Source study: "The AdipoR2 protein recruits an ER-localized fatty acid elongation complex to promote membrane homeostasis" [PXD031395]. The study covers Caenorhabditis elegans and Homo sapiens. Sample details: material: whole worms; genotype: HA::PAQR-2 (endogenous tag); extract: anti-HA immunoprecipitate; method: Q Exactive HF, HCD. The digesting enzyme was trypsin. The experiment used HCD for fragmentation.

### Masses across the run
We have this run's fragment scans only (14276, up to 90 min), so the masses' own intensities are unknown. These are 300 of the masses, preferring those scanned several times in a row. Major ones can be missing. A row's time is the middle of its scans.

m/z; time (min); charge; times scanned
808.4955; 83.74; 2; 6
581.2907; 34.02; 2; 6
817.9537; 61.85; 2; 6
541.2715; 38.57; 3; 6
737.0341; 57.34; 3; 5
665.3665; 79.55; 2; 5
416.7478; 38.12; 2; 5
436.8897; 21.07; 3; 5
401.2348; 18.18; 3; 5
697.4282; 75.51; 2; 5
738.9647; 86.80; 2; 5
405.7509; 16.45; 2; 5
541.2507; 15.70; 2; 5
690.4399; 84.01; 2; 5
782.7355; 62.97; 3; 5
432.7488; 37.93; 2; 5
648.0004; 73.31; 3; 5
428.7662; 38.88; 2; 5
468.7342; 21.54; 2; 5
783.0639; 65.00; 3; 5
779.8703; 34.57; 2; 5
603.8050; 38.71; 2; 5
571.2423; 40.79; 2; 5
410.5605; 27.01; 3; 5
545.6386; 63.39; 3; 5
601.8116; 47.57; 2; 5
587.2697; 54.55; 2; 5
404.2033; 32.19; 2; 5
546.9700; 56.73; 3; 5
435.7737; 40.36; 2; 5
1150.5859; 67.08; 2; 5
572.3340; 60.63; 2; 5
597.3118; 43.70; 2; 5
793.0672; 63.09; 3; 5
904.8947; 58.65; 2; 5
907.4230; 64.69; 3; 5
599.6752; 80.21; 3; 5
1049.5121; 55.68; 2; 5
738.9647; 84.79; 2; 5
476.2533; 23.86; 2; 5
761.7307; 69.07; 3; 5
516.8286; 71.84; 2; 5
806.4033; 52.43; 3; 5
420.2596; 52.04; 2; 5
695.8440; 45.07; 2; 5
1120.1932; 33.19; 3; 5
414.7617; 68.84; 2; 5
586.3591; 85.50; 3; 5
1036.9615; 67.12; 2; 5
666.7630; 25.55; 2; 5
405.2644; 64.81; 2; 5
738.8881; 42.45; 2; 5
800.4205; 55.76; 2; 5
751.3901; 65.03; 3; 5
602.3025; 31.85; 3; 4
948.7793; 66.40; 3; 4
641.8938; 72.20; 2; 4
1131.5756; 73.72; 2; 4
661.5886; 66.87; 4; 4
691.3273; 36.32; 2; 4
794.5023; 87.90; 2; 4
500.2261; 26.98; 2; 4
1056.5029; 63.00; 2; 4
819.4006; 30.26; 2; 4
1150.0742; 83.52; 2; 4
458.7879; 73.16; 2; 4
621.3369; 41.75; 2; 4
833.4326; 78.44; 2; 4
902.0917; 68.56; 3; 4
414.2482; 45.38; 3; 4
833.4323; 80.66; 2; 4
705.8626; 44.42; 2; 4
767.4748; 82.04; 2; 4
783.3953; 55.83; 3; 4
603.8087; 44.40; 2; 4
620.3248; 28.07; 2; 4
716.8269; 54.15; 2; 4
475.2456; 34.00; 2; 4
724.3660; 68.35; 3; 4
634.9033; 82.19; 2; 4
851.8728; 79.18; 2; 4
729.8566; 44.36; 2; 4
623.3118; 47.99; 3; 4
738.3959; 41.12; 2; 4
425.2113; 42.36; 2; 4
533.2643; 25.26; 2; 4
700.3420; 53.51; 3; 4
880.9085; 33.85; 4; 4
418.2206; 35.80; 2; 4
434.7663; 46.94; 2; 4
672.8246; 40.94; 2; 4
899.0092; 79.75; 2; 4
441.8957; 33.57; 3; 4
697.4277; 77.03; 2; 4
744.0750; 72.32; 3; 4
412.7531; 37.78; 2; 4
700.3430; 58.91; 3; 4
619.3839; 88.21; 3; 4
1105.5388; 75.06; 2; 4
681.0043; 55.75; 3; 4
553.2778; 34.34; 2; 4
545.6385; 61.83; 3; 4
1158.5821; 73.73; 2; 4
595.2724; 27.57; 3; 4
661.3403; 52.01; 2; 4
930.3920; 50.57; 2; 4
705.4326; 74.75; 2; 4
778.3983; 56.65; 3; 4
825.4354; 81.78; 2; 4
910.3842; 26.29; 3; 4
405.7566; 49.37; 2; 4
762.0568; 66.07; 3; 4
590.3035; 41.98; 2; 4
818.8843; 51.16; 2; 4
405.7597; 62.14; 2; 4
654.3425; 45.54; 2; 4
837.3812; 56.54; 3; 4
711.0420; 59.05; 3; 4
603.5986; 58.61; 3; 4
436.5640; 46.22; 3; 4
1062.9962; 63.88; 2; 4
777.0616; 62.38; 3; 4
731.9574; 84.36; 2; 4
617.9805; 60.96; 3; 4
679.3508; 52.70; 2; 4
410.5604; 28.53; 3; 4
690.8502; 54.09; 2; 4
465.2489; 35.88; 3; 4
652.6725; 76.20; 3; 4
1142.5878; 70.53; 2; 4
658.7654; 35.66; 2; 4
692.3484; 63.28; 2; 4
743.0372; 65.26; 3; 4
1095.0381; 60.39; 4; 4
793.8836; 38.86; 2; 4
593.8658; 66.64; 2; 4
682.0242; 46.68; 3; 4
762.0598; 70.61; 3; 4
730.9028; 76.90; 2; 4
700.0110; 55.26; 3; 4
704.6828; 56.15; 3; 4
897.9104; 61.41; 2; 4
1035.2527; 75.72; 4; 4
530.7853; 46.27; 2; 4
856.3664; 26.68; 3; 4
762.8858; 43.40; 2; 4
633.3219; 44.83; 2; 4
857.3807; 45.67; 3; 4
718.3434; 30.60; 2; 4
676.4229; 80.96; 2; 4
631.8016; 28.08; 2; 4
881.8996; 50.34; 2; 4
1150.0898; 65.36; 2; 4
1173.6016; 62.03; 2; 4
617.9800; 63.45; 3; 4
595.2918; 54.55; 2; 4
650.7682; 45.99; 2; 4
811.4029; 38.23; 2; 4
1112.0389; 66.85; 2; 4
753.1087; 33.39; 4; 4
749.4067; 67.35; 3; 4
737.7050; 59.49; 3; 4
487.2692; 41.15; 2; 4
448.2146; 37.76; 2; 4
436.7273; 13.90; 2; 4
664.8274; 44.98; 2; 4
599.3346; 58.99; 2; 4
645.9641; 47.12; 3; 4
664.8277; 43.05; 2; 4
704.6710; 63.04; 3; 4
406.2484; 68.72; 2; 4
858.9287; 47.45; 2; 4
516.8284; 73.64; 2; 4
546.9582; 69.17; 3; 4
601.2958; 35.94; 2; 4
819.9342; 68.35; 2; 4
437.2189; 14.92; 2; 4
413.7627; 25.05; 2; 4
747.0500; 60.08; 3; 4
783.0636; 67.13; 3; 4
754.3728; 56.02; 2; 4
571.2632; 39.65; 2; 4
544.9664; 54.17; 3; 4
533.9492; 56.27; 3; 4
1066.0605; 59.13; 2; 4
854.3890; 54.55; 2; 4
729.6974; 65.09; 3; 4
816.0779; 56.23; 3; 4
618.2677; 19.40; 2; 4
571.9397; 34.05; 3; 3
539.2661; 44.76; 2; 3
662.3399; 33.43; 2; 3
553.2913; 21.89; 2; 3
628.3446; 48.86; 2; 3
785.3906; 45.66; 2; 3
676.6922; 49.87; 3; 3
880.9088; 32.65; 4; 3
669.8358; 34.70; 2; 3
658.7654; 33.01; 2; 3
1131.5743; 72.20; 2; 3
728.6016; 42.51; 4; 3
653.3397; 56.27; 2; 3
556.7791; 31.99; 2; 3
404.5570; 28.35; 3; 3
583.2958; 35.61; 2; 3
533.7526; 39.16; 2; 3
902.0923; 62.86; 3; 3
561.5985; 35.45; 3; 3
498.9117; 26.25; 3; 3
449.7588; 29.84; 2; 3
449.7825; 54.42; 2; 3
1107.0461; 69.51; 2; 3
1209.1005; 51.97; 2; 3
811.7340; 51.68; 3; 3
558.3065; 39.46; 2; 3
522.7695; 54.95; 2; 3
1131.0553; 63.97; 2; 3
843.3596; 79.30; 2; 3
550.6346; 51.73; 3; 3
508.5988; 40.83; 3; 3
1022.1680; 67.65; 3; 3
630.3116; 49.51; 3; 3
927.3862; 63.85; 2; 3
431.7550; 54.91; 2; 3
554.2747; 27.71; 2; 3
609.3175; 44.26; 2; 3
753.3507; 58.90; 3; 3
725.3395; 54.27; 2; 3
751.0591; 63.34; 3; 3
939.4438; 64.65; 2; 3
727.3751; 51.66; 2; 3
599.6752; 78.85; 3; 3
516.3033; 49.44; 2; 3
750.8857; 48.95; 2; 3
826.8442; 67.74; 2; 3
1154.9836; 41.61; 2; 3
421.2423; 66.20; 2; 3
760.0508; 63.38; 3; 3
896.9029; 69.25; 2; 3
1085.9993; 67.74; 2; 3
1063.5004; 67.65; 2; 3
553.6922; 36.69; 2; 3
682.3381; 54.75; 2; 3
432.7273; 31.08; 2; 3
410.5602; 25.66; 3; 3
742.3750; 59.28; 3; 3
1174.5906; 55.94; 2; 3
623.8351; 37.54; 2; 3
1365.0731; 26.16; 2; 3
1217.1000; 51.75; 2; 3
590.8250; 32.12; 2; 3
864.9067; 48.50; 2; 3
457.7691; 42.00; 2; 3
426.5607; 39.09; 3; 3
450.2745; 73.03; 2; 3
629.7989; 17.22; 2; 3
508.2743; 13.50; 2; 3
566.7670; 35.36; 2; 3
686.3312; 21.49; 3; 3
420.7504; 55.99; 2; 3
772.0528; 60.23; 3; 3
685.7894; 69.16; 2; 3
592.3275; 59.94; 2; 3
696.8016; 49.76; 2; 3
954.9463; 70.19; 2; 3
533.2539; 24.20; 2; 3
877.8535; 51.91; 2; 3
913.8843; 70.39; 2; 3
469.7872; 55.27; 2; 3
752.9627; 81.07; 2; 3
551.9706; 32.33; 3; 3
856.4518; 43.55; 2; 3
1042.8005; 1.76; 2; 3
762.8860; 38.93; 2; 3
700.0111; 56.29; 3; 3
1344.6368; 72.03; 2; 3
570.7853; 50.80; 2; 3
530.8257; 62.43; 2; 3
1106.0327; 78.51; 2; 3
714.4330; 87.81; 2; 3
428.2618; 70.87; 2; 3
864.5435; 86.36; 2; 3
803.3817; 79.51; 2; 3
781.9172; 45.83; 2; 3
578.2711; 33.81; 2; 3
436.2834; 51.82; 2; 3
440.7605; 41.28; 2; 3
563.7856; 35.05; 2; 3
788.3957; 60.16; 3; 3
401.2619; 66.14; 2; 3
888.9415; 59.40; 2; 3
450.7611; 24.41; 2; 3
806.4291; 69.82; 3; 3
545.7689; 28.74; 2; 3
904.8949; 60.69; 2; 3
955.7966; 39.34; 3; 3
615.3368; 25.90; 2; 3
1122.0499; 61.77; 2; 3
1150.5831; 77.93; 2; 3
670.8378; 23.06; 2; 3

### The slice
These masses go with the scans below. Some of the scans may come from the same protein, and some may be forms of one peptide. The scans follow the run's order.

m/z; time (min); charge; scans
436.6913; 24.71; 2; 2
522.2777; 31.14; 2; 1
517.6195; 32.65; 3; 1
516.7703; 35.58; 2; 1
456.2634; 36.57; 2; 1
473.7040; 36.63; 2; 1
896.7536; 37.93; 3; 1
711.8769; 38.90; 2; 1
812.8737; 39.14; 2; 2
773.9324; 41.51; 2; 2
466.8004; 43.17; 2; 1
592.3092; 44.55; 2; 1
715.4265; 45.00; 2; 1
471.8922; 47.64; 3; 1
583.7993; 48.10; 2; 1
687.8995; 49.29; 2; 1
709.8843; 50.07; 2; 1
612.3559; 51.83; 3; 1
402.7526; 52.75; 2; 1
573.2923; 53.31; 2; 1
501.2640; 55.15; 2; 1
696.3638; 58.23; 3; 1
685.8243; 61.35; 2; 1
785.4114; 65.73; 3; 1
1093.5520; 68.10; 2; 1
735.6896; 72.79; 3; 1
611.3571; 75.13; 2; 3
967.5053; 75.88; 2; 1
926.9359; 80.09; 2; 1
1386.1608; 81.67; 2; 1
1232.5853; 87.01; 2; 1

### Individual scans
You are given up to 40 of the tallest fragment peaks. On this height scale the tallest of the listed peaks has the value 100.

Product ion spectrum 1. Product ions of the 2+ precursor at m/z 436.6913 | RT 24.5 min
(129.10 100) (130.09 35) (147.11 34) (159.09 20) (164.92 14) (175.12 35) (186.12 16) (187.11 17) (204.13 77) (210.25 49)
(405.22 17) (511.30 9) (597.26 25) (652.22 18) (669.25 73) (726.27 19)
Assignments:
147.11: y(1)
204.13: y(2)
405.22: b(3)
669.25: b(5)
726.27: b(6)
129.10: y(1)-H2O
130.09: y(1)-NH3
186.12: y(2)-H2O
187.11: y(2)-NH3
652.22: b(5)-NH3
Call: RTFC[+45.9877]DGK
Chance of being right: 0.90

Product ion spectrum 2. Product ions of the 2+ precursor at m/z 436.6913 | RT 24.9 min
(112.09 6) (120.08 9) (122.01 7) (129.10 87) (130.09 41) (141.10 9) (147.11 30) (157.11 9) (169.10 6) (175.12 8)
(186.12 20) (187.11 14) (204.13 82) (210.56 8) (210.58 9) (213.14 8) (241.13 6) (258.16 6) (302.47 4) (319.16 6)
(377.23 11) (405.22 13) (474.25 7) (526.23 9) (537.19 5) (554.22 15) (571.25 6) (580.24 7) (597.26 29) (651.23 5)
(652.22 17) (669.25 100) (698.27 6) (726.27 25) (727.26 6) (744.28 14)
The same precursor as scan 1 and at about the same time. The peaks in common include scan 1's b(3), b(5), b(6), y(1) and y(2).
Assignments:
147.11: y(1)
204.13: y(2)
319.16: y(3)
258.16: b(2)
405.22: b(3)
554.22: b(4)
669.25: b(5)
726.27: b(6)
129.10: y(1)-H2O
130.09: y(1)-NH3
186.12: y(2)-H2O
187.11: y(2)-NH3
241.13: b(2)-NH3
537.19: b(4)-NH3
651.23: b(5)-H2O
652.22: b(5)-NH3
377.23: a(3)
526.23: a(4)
698.27: a(6)
112.09: Imm-R-NH3
120.08: Imm-F
Call: RTFC[+45.9877]DGK
Chance of being right: 0.99

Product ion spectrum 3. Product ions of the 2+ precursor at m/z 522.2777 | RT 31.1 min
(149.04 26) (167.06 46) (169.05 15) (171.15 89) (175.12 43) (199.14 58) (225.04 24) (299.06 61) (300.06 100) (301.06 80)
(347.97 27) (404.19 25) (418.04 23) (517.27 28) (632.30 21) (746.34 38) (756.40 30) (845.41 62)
Assignments:
175.12: y(1)
404.19: y(4)
517.27: y(5)
632.30: y(6)
746.34: y(7)
845.41: y(8)
199.14: b(2)
171.15: a(2)
Call: VVVNDLGGDR
Chance of being right: 0.99

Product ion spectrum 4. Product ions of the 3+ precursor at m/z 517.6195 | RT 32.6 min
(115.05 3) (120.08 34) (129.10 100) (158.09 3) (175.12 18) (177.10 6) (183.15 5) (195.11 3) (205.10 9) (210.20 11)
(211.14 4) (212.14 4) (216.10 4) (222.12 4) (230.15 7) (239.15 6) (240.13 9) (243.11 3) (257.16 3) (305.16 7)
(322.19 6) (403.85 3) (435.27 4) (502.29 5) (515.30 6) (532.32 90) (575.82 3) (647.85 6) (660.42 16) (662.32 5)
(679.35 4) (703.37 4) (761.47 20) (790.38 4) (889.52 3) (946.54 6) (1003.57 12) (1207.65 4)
Assignments:
175.12: y(1)
322.19: y(2)
435.27: y(3)
532.32: y(4)
660.42: y(5)
761.47: y(6)
889.52: y(7)
946.54: y(8)
1003.57: y(9)
502.29: y(9)++
575.82: y(10)++
1207.65: y(11)
647.85: y(12)++
257.16: b(2)
662.32: b(7)
790.38: b(8)
158.09: y(1)-NH3
305.16: y(2)-NH3
515.30: y(4)-NH3
703.37: y(13)-NH3++
239.15: b(2)-H2O
240.13: b(2)-NH3
120.08: b(2)-H2O++
115.05: internal GG
177.10: internal GF-CO
183.15: internal PI-CO
205.10: internal GF
211.14: internal PI
212.14: internal TK-H2O
216.10: internal QS
230.15: internal TK
243.11: internal GGQ
Call: KQSGFGGQTKPIFR
Chance of being right: 0.99

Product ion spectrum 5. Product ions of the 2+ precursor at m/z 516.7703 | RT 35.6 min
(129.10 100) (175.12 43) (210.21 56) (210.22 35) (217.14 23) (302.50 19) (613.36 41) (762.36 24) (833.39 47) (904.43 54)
Assignments:
175.12: y(1)
613.36: y(5)
762.36: y(6)
833.39: y(7)
904.43: y(8)
Call: KAAC[+45.9877]PIVER
Chance of being right: 0.99

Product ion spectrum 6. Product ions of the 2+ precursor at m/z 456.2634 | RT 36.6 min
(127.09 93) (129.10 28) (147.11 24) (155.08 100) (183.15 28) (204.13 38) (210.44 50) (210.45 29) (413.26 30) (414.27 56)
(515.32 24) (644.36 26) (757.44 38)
Assignments:
147.11: y(1)
204.13: y(2)
414.27: y(4)
515.32: y(5)
644.36: y(6)
757.44: y(7)
155.08: b(2)
129.10: y(1)-H2O
127.09: a(2)
Call: GPLETPIGK
Chance of being right: 0.99

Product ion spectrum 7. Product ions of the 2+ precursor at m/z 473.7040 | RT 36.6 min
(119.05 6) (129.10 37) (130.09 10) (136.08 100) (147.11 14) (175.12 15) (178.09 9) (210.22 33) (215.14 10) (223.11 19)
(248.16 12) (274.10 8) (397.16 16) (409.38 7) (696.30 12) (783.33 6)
Assignments:
147.11: y(1)
248.16: y(2)
397.16: y(3)
696.30: y(6)
783.33: y(7)
129.10: y(1)-H2O
130.09: y(1)-NH3
223.11: a(2)
274.10: internal SDA
136.08: Imm-Y
Call: YSDALC[+45.9877]TK
Chance of being right: 0.99

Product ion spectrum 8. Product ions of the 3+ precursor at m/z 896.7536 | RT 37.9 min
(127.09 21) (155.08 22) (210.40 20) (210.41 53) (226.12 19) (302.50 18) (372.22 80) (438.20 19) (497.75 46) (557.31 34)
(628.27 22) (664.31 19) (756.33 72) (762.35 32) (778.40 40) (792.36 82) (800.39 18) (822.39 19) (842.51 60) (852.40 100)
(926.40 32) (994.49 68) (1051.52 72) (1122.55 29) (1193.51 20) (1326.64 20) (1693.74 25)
Assignments:
1693.74: y(14)
994.49: b(9)
497.75: b(9)++
1051.52: b(10)
1122.55: b(11)
Call: GTNRYLTSTGADGTIC[+45.9877]FWQWHVK via the M+1 peak
Chance of being right: 0.40
Close rivals: GPANTEMFSGPFDGITTNKADFDKK, probability 0.15
More than one sequence is compatible with the scan.

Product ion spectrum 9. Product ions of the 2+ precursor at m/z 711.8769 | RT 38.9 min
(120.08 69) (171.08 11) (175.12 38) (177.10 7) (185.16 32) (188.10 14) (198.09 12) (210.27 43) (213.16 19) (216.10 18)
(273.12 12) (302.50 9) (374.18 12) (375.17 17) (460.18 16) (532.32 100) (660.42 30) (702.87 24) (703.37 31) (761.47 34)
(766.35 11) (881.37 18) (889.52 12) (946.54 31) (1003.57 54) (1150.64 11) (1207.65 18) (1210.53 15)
Compared with scan 4, this peptide measures about 128.10 Da lighter. The peaks in common include scan 4's y(1), y(4), y(5), y(6), y(7), y(8), y(9) and y(11).
Assignments:
175.12: y(1)
532.32: y(4)
660.42: y(5)
761.47: y(6)
889.52: y(7)
946.54: y(8)
1003.57: y(9)
1150.64: y(10)
1207.65: y(11)
216.10: b(2)
273.12: b(3)
198.09: b(2)-H2O
460.18: b(5)-NH3
188.10: a(2)
702.87: precursor-H2O++
703.37: precursor-NH3++
120.08: Imm-F
Call: QSGFGGQTKPIFR
Chance of being right: 0.99

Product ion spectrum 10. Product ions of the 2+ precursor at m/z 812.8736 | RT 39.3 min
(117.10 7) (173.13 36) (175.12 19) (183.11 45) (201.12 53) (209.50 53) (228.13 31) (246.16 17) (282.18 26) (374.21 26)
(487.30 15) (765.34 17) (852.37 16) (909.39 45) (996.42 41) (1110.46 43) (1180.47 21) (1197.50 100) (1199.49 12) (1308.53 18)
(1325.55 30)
Assignments:
175.12: y(1)
246.16: y(2)
374.21: y(3)
487.30: y(4)
765.34: y(6)
852.37: y(7)
909.39: y(8)
996.42: y(9)
1110.46: y(10)
1197.50: y(11)
1325.55: y(12)
201.12: b(2)
1180.47: y(11)-NH3
1308.53: y(12)-NH3
183.11: b(2)-H2O
282.18: b(3)-H2O
173.13: a(2)
228.13: internal VQ
Call: VTVQSNSGSC[+45.9877]EIQAR
Chance of being right: 0.99

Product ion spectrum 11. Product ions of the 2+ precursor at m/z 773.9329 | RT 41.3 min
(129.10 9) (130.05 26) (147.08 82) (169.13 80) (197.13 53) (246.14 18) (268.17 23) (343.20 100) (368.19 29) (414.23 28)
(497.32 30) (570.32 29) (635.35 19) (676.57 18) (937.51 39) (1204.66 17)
Assignments:
147.08: y(1)
246.14: y(2)
414.23: y(4)
343.20: b(3)
570.32: b(5)
937.51: b(9)
1204.66: b(12)
130.05: y(1)-NH3
169.13: internal VP-CO
197.13: internal VP
268.17: internal VPA
368.19: internal PAAQ
Call: KDVQVPAAQPVAPVQ
Chance of being right: 0.99

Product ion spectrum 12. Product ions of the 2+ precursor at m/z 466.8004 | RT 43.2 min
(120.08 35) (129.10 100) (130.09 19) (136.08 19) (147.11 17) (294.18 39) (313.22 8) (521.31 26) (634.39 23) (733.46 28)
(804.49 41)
Assignments:
147.11: y(1)
294.18: y(2)
521.31: y(5)
634.39: y(6)
733.46: y(7)
804.49: y(8)
129.10: y(1)-H2O
130.09: y(1)-NH3
120.08: Imm-F
Call: KAVIGGIFK
Chance of being right: 0.99

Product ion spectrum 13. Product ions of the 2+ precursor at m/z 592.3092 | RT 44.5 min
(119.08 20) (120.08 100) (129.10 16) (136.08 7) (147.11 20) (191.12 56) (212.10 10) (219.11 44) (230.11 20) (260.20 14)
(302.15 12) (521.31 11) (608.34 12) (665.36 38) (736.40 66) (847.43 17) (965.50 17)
Assignments:
147.11: y(1)
260.20: y(2)
521.31: y(5)
608.34: y(6)
665.36: y(7)
736.40: y(8)
965.50: y(10)
219.11: b(2)
129.10: y(1)-H2O
847.43: y(9)-NH3
302.15: b(3)-H2O
191.12: a(2)
212.10: internal TQ-H2O
230.11: internal TQ
120.08: Imm-F
Call: FATQAGSGGFLK
Chance of being right: 0.99

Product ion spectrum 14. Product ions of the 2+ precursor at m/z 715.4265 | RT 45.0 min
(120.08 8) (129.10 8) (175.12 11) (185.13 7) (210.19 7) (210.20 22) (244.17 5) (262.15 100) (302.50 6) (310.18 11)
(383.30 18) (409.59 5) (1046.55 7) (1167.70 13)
Assignments:
175.12: y(1)
262.15: y(2)
1167.70: b(10)
Call: KPYGRNKPLISR via the M+1 peak
Chance of being right: 0.60

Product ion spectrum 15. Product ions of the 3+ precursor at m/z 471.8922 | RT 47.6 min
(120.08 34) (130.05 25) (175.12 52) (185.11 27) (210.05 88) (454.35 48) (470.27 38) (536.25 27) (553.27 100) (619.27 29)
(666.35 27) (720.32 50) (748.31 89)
Assignments:
175.12: y(1)
553.27: y(4)
666.35: y(5)
470.27: b(4)
619.27: b(5)
748.31: b(6)
536.25: y(4)-NH3
720.32: a(6)
Call: ARLEC[+45.9877]EINTYR
Chance of being right: 0.99

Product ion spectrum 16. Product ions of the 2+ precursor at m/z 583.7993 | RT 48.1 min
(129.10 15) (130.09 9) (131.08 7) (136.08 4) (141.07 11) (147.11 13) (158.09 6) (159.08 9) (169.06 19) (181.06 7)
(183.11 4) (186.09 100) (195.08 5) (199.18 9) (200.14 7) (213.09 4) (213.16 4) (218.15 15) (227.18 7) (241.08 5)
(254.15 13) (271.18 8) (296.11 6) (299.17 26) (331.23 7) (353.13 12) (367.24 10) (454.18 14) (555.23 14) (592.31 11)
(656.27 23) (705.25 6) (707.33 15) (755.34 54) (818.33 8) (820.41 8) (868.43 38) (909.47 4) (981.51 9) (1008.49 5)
Assignments:
147.11: y(1)
296.11: y(2)
353.13: y(3)
454.18: y(4)
555.23: y(5)
656.27: y(6)
755.34: y(7)
868.43: y(8)
981.51: y(9)
186.09: b(2)
299.17: b(3)
129.10: y(1)-H2O
130.09: y(1)-NH3
169.06: b(2)-NH3
158.09: a(2)
271.18: a(3)
131.08: internal TG-CO
141.07: internal TG-H2O
159.08: internal TG
199.18: internal II-CO
213.16: internal IV
227.18: internal II
Call: ANIIVTTTGC[+45.9877]K
Chance of being right: 0.99

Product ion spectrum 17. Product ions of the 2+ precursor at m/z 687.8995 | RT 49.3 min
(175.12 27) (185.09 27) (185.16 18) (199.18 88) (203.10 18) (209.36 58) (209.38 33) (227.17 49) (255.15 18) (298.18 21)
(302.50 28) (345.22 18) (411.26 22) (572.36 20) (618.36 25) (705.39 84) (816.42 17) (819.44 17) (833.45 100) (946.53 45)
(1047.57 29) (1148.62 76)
Assignments:
175.12: y(1)
618.36: y(6)
705.39: y(7)
833.45: y(8)
946.53: y(9)
1047.57: y(10)
1148.62: y(11)
227.17: b(2)
816.42: y(8)-NH3
411.26: b(4)-H2O
199.18: a(2)
185.09: internal TT-H2O
203.10: internal TT
Call: LITTLQSGSVISR
Chance of being right: 0.99

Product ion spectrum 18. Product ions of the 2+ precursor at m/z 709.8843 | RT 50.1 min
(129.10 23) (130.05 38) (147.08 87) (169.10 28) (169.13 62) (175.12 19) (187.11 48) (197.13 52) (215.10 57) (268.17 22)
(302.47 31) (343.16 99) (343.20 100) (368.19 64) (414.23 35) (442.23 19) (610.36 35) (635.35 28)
Against scan 11, the neutral mass is about 128.10 Da lighter. Shared peaks include scan 11's y(1) and y(4). Shifted by that mass: scan 11's b(3) to 215.10 (b(2) here), b(5) to 442.23 (b(4) here).
Assignments:
147.08: y(1)
343.20: y(3)
414.23: y(4)
610.36: y(6)
215.10: b(2)
343.16: b(3)
442.23: b(4)
130.05: y(1)-NH3
187.11: a(2)
169.10: internal PA
169.13: internal VP-CO
197.13: internal VP
268.17: internal VPA
368.19: internal PAAQ
Call: DVQVPAAQPVAPVQ
Chance of being right: 0.99

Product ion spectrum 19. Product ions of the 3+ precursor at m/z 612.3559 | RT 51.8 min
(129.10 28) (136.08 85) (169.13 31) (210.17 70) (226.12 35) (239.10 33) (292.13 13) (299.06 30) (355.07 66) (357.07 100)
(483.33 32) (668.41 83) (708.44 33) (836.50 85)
Assignments:
668.41: y(6)
836.50: y(8)
483.33: b(4)
708.44: b(6)
226.12: internal PQ
292.13: internal QY
136.08: Imm-Y
Call: KQLLPQYQPAPVTVPR
Chance of being right: 0.90

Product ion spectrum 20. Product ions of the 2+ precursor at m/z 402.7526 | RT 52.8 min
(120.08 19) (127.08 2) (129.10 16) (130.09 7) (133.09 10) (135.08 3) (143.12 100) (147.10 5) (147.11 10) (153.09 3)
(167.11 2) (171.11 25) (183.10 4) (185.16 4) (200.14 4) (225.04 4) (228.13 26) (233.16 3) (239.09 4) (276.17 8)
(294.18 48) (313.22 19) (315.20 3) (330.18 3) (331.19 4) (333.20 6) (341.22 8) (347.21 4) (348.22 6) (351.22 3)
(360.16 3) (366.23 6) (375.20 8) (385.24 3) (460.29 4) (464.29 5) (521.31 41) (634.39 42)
Relative to scan 12, the neutral mass is about 128.10 Da lighter. Shared peaks include that scan's y(1), y(2), y(5) and y(6).
Assignments:
147.11: y(1)
294.18: y(2)
464.29: y(4)
521.31: y(5)
634.39: y(6)
171.11: b(2)
341.22: b(4)
129.10: y(1)-H2O
130.09: y(1)-NH3
276.17: y(2)-H2O
143.12: a(2)
313.22: a(4)
228.13: internal IGG
375.20: internal GGIF
120.08: Imm-F
Call: AVIGGIFK
Chance of being right: 0.99

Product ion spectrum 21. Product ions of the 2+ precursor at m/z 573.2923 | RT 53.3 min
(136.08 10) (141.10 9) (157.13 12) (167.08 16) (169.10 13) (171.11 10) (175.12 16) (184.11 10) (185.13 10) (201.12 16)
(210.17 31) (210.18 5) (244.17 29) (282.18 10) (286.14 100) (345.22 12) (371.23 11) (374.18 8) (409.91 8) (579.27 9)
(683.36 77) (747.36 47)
Assignments:
175.12: y(1)
579.27: y(4)
747.36: y(6)
374.18: y(6)++
171.11: b(2)
286.14: b(3)
683.36: y(6)-CH4SO
141.10: internal PA-CO
169.10: internal PA
282.18: internal LPA
Call: LGDLPAWM[+15.9949]AR
Chance of being right: 0.95
Close rivals: LGDLPAW[+15.9949]MAR, probability 0.05
Localization is not certain.

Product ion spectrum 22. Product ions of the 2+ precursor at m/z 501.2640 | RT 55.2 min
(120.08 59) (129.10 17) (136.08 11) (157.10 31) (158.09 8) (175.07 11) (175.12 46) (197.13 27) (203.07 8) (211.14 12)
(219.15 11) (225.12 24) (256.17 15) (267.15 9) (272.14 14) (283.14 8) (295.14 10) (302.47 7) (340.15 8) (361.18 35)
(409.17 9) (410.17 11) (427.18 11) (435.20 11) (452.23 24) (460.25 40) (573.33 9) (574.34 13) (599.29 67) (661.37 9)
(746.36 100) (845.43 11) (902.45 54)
Assignments:
175.12: y(1)
452.23: y(3)
599.29: y(4)
746.36: y(5)
845.43: y(6)
902.45: y(7)
157.10: b(2)
256.17: b(3)
158.09: y(1)-NH3
272.14: y(2)-NH3
435.20: y(3)-NH3
129.10: a(2)
267.15: internal FF-CO
295.14: internal FF
120.08: Imm-F
136.08: Imm-Y
Call: VGVFFYNR
Chance of being right: 0.99

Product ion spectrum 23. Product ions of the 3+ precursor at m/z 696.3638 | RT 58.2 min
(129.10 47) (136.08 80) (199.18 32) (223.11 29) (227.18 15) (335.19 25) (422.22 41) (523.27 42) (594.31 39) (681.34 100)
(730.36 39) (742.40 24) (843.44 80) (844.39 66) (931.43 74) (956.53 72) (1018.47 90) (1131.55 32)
Assignments:
335.19: y(3)
422.22: y(4)
523.27: y(5)
594.31: y(6)
681.34: y(7)
931.43: y(9)
1018.47: y(10)
1131.55: y(11)
730.36: b(6)
843.44: b(7)
956.53: b(8)
129.10: y(1)-H2O
199.18: internal LL-CO
227.18: internal LL
136.08: Imm-Y
Call: LTKEEELLLSSYSATSSTK
Chance of being right: 0.99

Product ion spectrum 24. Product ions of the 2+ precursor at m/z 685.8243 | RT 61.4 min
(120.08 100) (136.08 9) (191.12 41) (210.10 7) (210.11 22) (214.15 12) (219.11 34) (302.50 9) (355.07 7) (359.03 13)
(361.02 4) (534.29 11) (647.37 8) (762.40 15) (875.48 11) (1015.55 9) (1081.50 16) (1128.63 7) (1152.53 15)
Assignments:
534.29: y(5)
647.37: y(6)
762.40: y(7)
875.48: y(8)
1081.50: y(10)
1152.53: y(11)
219.11: b(2)
191.12: a(2)
120.08: Imm-F
Call: FAAGC[+45.9877]LDINSSVK
Chance of being right: 0.99

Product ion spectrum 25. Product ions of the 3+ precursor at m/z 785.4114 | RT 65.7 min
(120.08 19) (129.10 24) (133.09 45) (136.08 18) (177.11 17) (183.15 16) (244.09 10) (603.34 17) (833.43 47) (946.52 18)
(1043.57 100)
Assignments:
603.34: y(5)
833.43: y(7)
946.52: y(8)
1043.57: y(9)
244.09: b(2)
Call: QDLDKVGVDNLNPLTEEVISR
Chance of being right: 0.90

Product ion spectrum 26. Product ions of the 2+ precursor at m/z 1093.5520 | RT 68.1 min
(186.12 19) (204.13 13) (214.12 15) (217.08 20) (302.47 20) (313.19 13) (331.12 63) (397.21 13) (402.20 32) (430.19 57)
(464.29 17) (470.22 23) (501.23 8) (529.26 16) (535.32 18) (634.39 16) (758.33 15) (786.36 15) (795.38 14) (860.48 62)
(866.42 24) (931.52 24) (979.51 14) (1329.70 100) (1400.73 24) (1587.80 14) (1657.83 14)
Assignments:
204.13: y(2)
464.29: y(4)
535.32: y(5)
634.39: y(6)
860.48: y(8)
931.52: y(9)
1329.70: y(13)
1400.73: y(14)
1657.83: y(17)
217.08: b(2)
331.12: b(3)
430.19: b(4)
529.26: b(5)
786.36: b(8)
186.12: y(2)-H2O
402.20: a(4)
214.12: internal NV
313.19: internal NVV
397.21: internal APEV
470.22: internal PATEA
Call: SENVVADAAPATEAPEVALFGK
Chance of being right: 0.99

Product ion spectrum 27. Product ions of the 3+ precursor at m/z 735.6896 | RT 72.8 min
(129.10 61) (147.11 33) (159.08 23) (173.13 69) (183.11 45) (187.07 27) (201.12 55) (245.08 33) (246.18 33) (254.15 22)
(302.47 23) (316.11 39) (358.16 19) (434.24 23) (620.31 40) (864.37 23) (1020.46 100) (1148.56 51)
Assignments:
147.11: y(1)
246.18: y(2)
434.24: y(4)
620.31: y(6)
864.37: y(8)
1020.46: y(10)
1148.56: y(11)
201.12: b(2)
129.10: y(1)-H2O
183.11: b(2)-H2O
254.15: b(3)-H2O
173.13: a(2)
159.08: internal SA
187.07: internal AD
245.08: internal DE
316.11: internal ADE
358.16: internal DEL
Call: LSADEADELLKGVEDGEGMVK
Chance of being right: 0.90

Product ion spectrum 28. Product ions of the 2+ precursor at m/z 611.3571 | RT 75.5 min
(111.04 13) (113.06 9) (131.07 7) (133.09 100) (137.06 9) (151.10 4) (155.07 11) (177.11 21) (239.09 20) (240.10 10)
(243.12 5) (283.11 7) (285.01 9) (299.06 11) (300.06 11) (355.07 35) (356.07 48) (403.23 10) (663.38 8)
Assignments: nothing assigned
Call: unassigned

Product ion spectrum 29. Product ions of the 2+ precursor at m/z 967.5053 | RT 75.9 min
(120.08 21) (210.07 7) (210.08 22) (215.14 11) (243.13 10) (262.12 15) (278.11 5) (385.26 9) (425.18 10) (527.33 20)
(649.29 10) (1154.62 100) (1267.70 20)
Assignments:
385.26: y(3)
527.33: y(5)
1154.62: y(11)
1267.70: y(12)
243.13: b(2)
649.29: b(5)-H2O
215.14: a(2)
262.12: internal FN
278.11: internal NY
425.18: internal FNY
120.08: Imm-F
Call: ELFNYLPLSNTDAAPIR
Chance of being right: 0.90

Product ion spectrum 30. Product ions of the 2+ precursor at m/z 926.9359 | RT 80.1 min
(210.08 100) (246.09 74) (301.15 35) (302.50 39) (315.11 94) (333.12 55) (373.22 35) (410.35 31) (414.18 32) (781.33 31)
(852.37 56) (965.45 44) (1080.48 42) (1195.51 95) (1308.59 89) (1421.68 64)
Assignments:
373.22: y(3)
781.33: y(7)
852.37: y(8)
965.45: y(9)
1080.48: y(10)
1195.51: y(11)
1308.59: y(12)
1421.68: y(13)
246.09: b(2)
333.12: b(3)
315.11: b(3)-H2O
414.18: b(4)-H2O
301.15: internal NSV
Call: MNSVLIDDLASC[+45.9877]ATPTR
Chance of being right: 0.99

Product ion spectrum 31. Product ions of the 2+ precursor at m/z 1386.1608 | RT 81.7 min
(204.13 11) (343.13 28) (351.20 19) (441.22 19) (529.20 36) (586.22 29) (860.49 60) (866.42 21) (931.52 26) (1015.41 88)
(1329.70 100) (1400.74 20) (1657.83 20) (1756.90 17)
Relative to scan 26, the neutral mass is about 585.22 Da heavier. Shared peaks include scan 26's y(2), y(8), y(9), y(13), y(14) and y(17). Moved by the same mass: that scan's b(4) to 1015.41 (b(9) here).
Assignments:
204.13: y(2)
351.20: y(3)
860.49: y(8)
931.52: y(9)
1329.70: y(13)
1400.74: y(14)
1657.83: y(17)
1756.90: y(18)
343.13: b(3)
529.20: b(4)
586.22: b(5)
1015.41: b(9)
Call: [+42.0106]-ADNWGSENVVADAAPATEAPEVALFGK
Chance of being right: 0.90

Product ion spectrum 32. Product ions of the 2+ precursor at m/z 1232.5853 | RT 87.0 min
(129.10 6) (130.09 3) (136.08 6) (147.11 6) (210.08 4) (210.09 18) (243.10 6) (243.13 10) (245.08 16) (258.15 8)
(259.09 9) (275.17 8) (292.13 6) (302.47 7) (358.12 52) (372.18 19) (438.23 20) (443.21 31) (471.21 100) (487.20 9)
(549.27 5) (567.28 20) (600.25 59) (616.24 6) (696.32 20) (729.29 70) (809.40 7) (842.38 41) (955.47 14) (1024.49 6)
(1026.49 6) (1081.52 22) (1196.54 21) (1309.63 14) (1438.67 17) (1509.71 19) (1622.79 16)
Assignments:
147.11: y(1)
275.17: y(2)
438.23: y(3)
567.28: y(4)
696.32: y(5)
809.40: y(6)
1024.49: y(8)
1081.52: y(9)
1196.54: y(10)
1309.63: y(11)
1438.67: y(12)
1509.71: y(13)
1622.79: y(14)
243.10: b(2)
358.12: b(3)
471.21: b(4)
600.25: b(5)
729.29: b(6)
842.38: b(7)
955.47: b(8)
1026.49: b(9)
129.10: y(1)-H2O
130.09: y(1)-NH3
258.15: y(2)-NH3
549.27: y(4)-H2O
443.21: a(4)
243.13: internal IE
245.08: internal ED
259.09: internal EE
292.13: internal YQ
372.18: internal IEE
487.20: internal EDIE
136.08: Imm-Y
Call: [+42.0106]-AEDIEEILAEIDGSQIEEYQK
Chance of being right: 0.99

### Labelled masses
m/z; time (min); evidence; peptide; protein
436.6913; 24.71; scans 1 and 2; RTFC[+45.9877]DGK; rpl-36A
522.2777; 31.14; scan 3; VVVNDLGGDR; dhs-28
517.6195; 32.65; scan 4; KQSGFGGQTKPIFR; rpl-36A
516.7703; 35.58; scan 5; KAAC[+45.9877]PIVER; rps-5
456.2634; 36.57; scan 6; GPLETPIGK; idha-1
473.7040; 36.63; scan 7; YSDALC[+45.9877]TK; hrg-11.3
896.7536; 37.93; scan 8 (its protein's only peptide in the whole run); GTNRYLTSTGADGTIC[+45.9877]FWQWHVK via the M+1 peak (only a guess); BRWD3, if the peptide is right (rests on one peptide)
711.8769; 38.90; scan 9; QSGFGGQTKPIFR; rpl-36A
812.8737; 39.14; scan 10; VTVQSNSGSC[+45.9877]EIQAR; hrg-11.3
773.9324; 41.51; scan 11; KDVQVPAAQPVAPVQ; rps-3
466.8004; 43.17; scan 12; KAVIGGIFK; rps-3
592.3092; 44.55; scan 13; FATQAGSGGFLK; clik-2
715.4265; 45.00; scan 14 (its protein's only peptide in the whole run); KPYGRNKPLISR via the M+1 peak (uncertain); ATP2B1 (or a close relative), if the peptide is right (rests on one peptide)
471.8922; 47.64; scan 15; ARLEC[+45.9877]EINTYR; -
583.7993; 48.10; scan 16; ANIIVTTTGC[+45.9877]K; ahcy-1
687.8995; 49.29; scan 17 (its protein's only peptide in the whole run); LITTLQSGSVISR; lbp-5 (rests on one peptide)
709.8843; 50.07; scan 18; DVQVPAAQPVAPVQ; rps-3
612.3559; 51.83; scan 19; KQLLPQYQPAPVTVPR; ctsa-2
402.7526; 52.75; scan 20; AVIGGIFK; rps-3
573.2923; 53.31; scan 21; LGDLPAWM[+15.9949]AR (site uncertain); R53.4
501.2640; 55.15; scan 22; VGVFFYNR; R53.4
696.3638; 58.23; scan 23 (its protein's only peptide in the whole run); LTKEEELLLSSYSATSSTK; trap-3 (rests on one peptide)
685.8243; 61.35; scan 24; FAAGC[+45.9877]LDINSSVK; pccb-1
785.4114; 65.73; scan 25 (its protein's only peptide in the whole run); QDLDKVGVDNLNPLTEEVISR; eif-2gamma (rests on one peptide)
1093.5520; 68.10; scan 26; SENVVADAAPATEAPEVALFGK; rps-5
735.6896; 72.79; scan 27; LSADEADELLKGVEDGEGMVK; mlc-3
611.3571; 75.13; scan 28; unknown; -
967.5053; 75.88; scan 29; ELFNYLPLSNTDAAPIR; pccb-1
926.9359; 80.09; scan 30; MNSVLIDDLASC[+45.9877]ATPTR; hrg-11.3
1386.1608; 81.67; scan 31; [+42.0106]-ADNWGSENVVADAAPATEAPEVALFGK; rps-5
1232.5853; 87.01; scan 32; [+42.0106]-AEDIEEILAEIDGSQIEEYQK; pat-10

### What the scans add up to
- Scans 1, 2, 4 and 9: 3 peptides of Large ribosomal subunit protein eL42 (rpl-36A, P48166, Caenorhabditis elegans). These scans cover residues 9-15 and 45-58 of its 105 residues.
- Scans 5, 26 and 31: 3 peptides of Small ribosomal subunit protein uS7 (rps-5, P49041, Caenorhabditis elegans). These scans cover residues 2-28 and 69-77 of its 210 residues.
- Scans 7, 10 and 30: 3 peptides of C-type LECtin (hrg-11.3, G5ECR0, Caenorhabditis elegans). These scans cover residues 568-584, 1272-1286 and 1401-1408 of its 2103 residues.
- Scans 11, 12, 18 and 20: 4 peptides of Small ribosomal subunit protein uS3 (rps-3, P48152, Caenorhabditis elegans). These scans cover residues 12-20 and 233-247 of its 247 residues.
- Scans 21 and 22: 2 peptides of Putative ATP synthase subunit f, mitochondrial (R53.4, Q22021, Caenorhabditis elegans). These scans cover residues 32-39 and 79-88 of its 153 residues.
- Scans 24 and 29: 2 peptides of Propionyl-CoA carboxylase beta chain, mitochondrial (pccb-1, Q20676, Caenorhabditis elegans). These scans cover residues 269-285 and 357-369 of its 536 residues.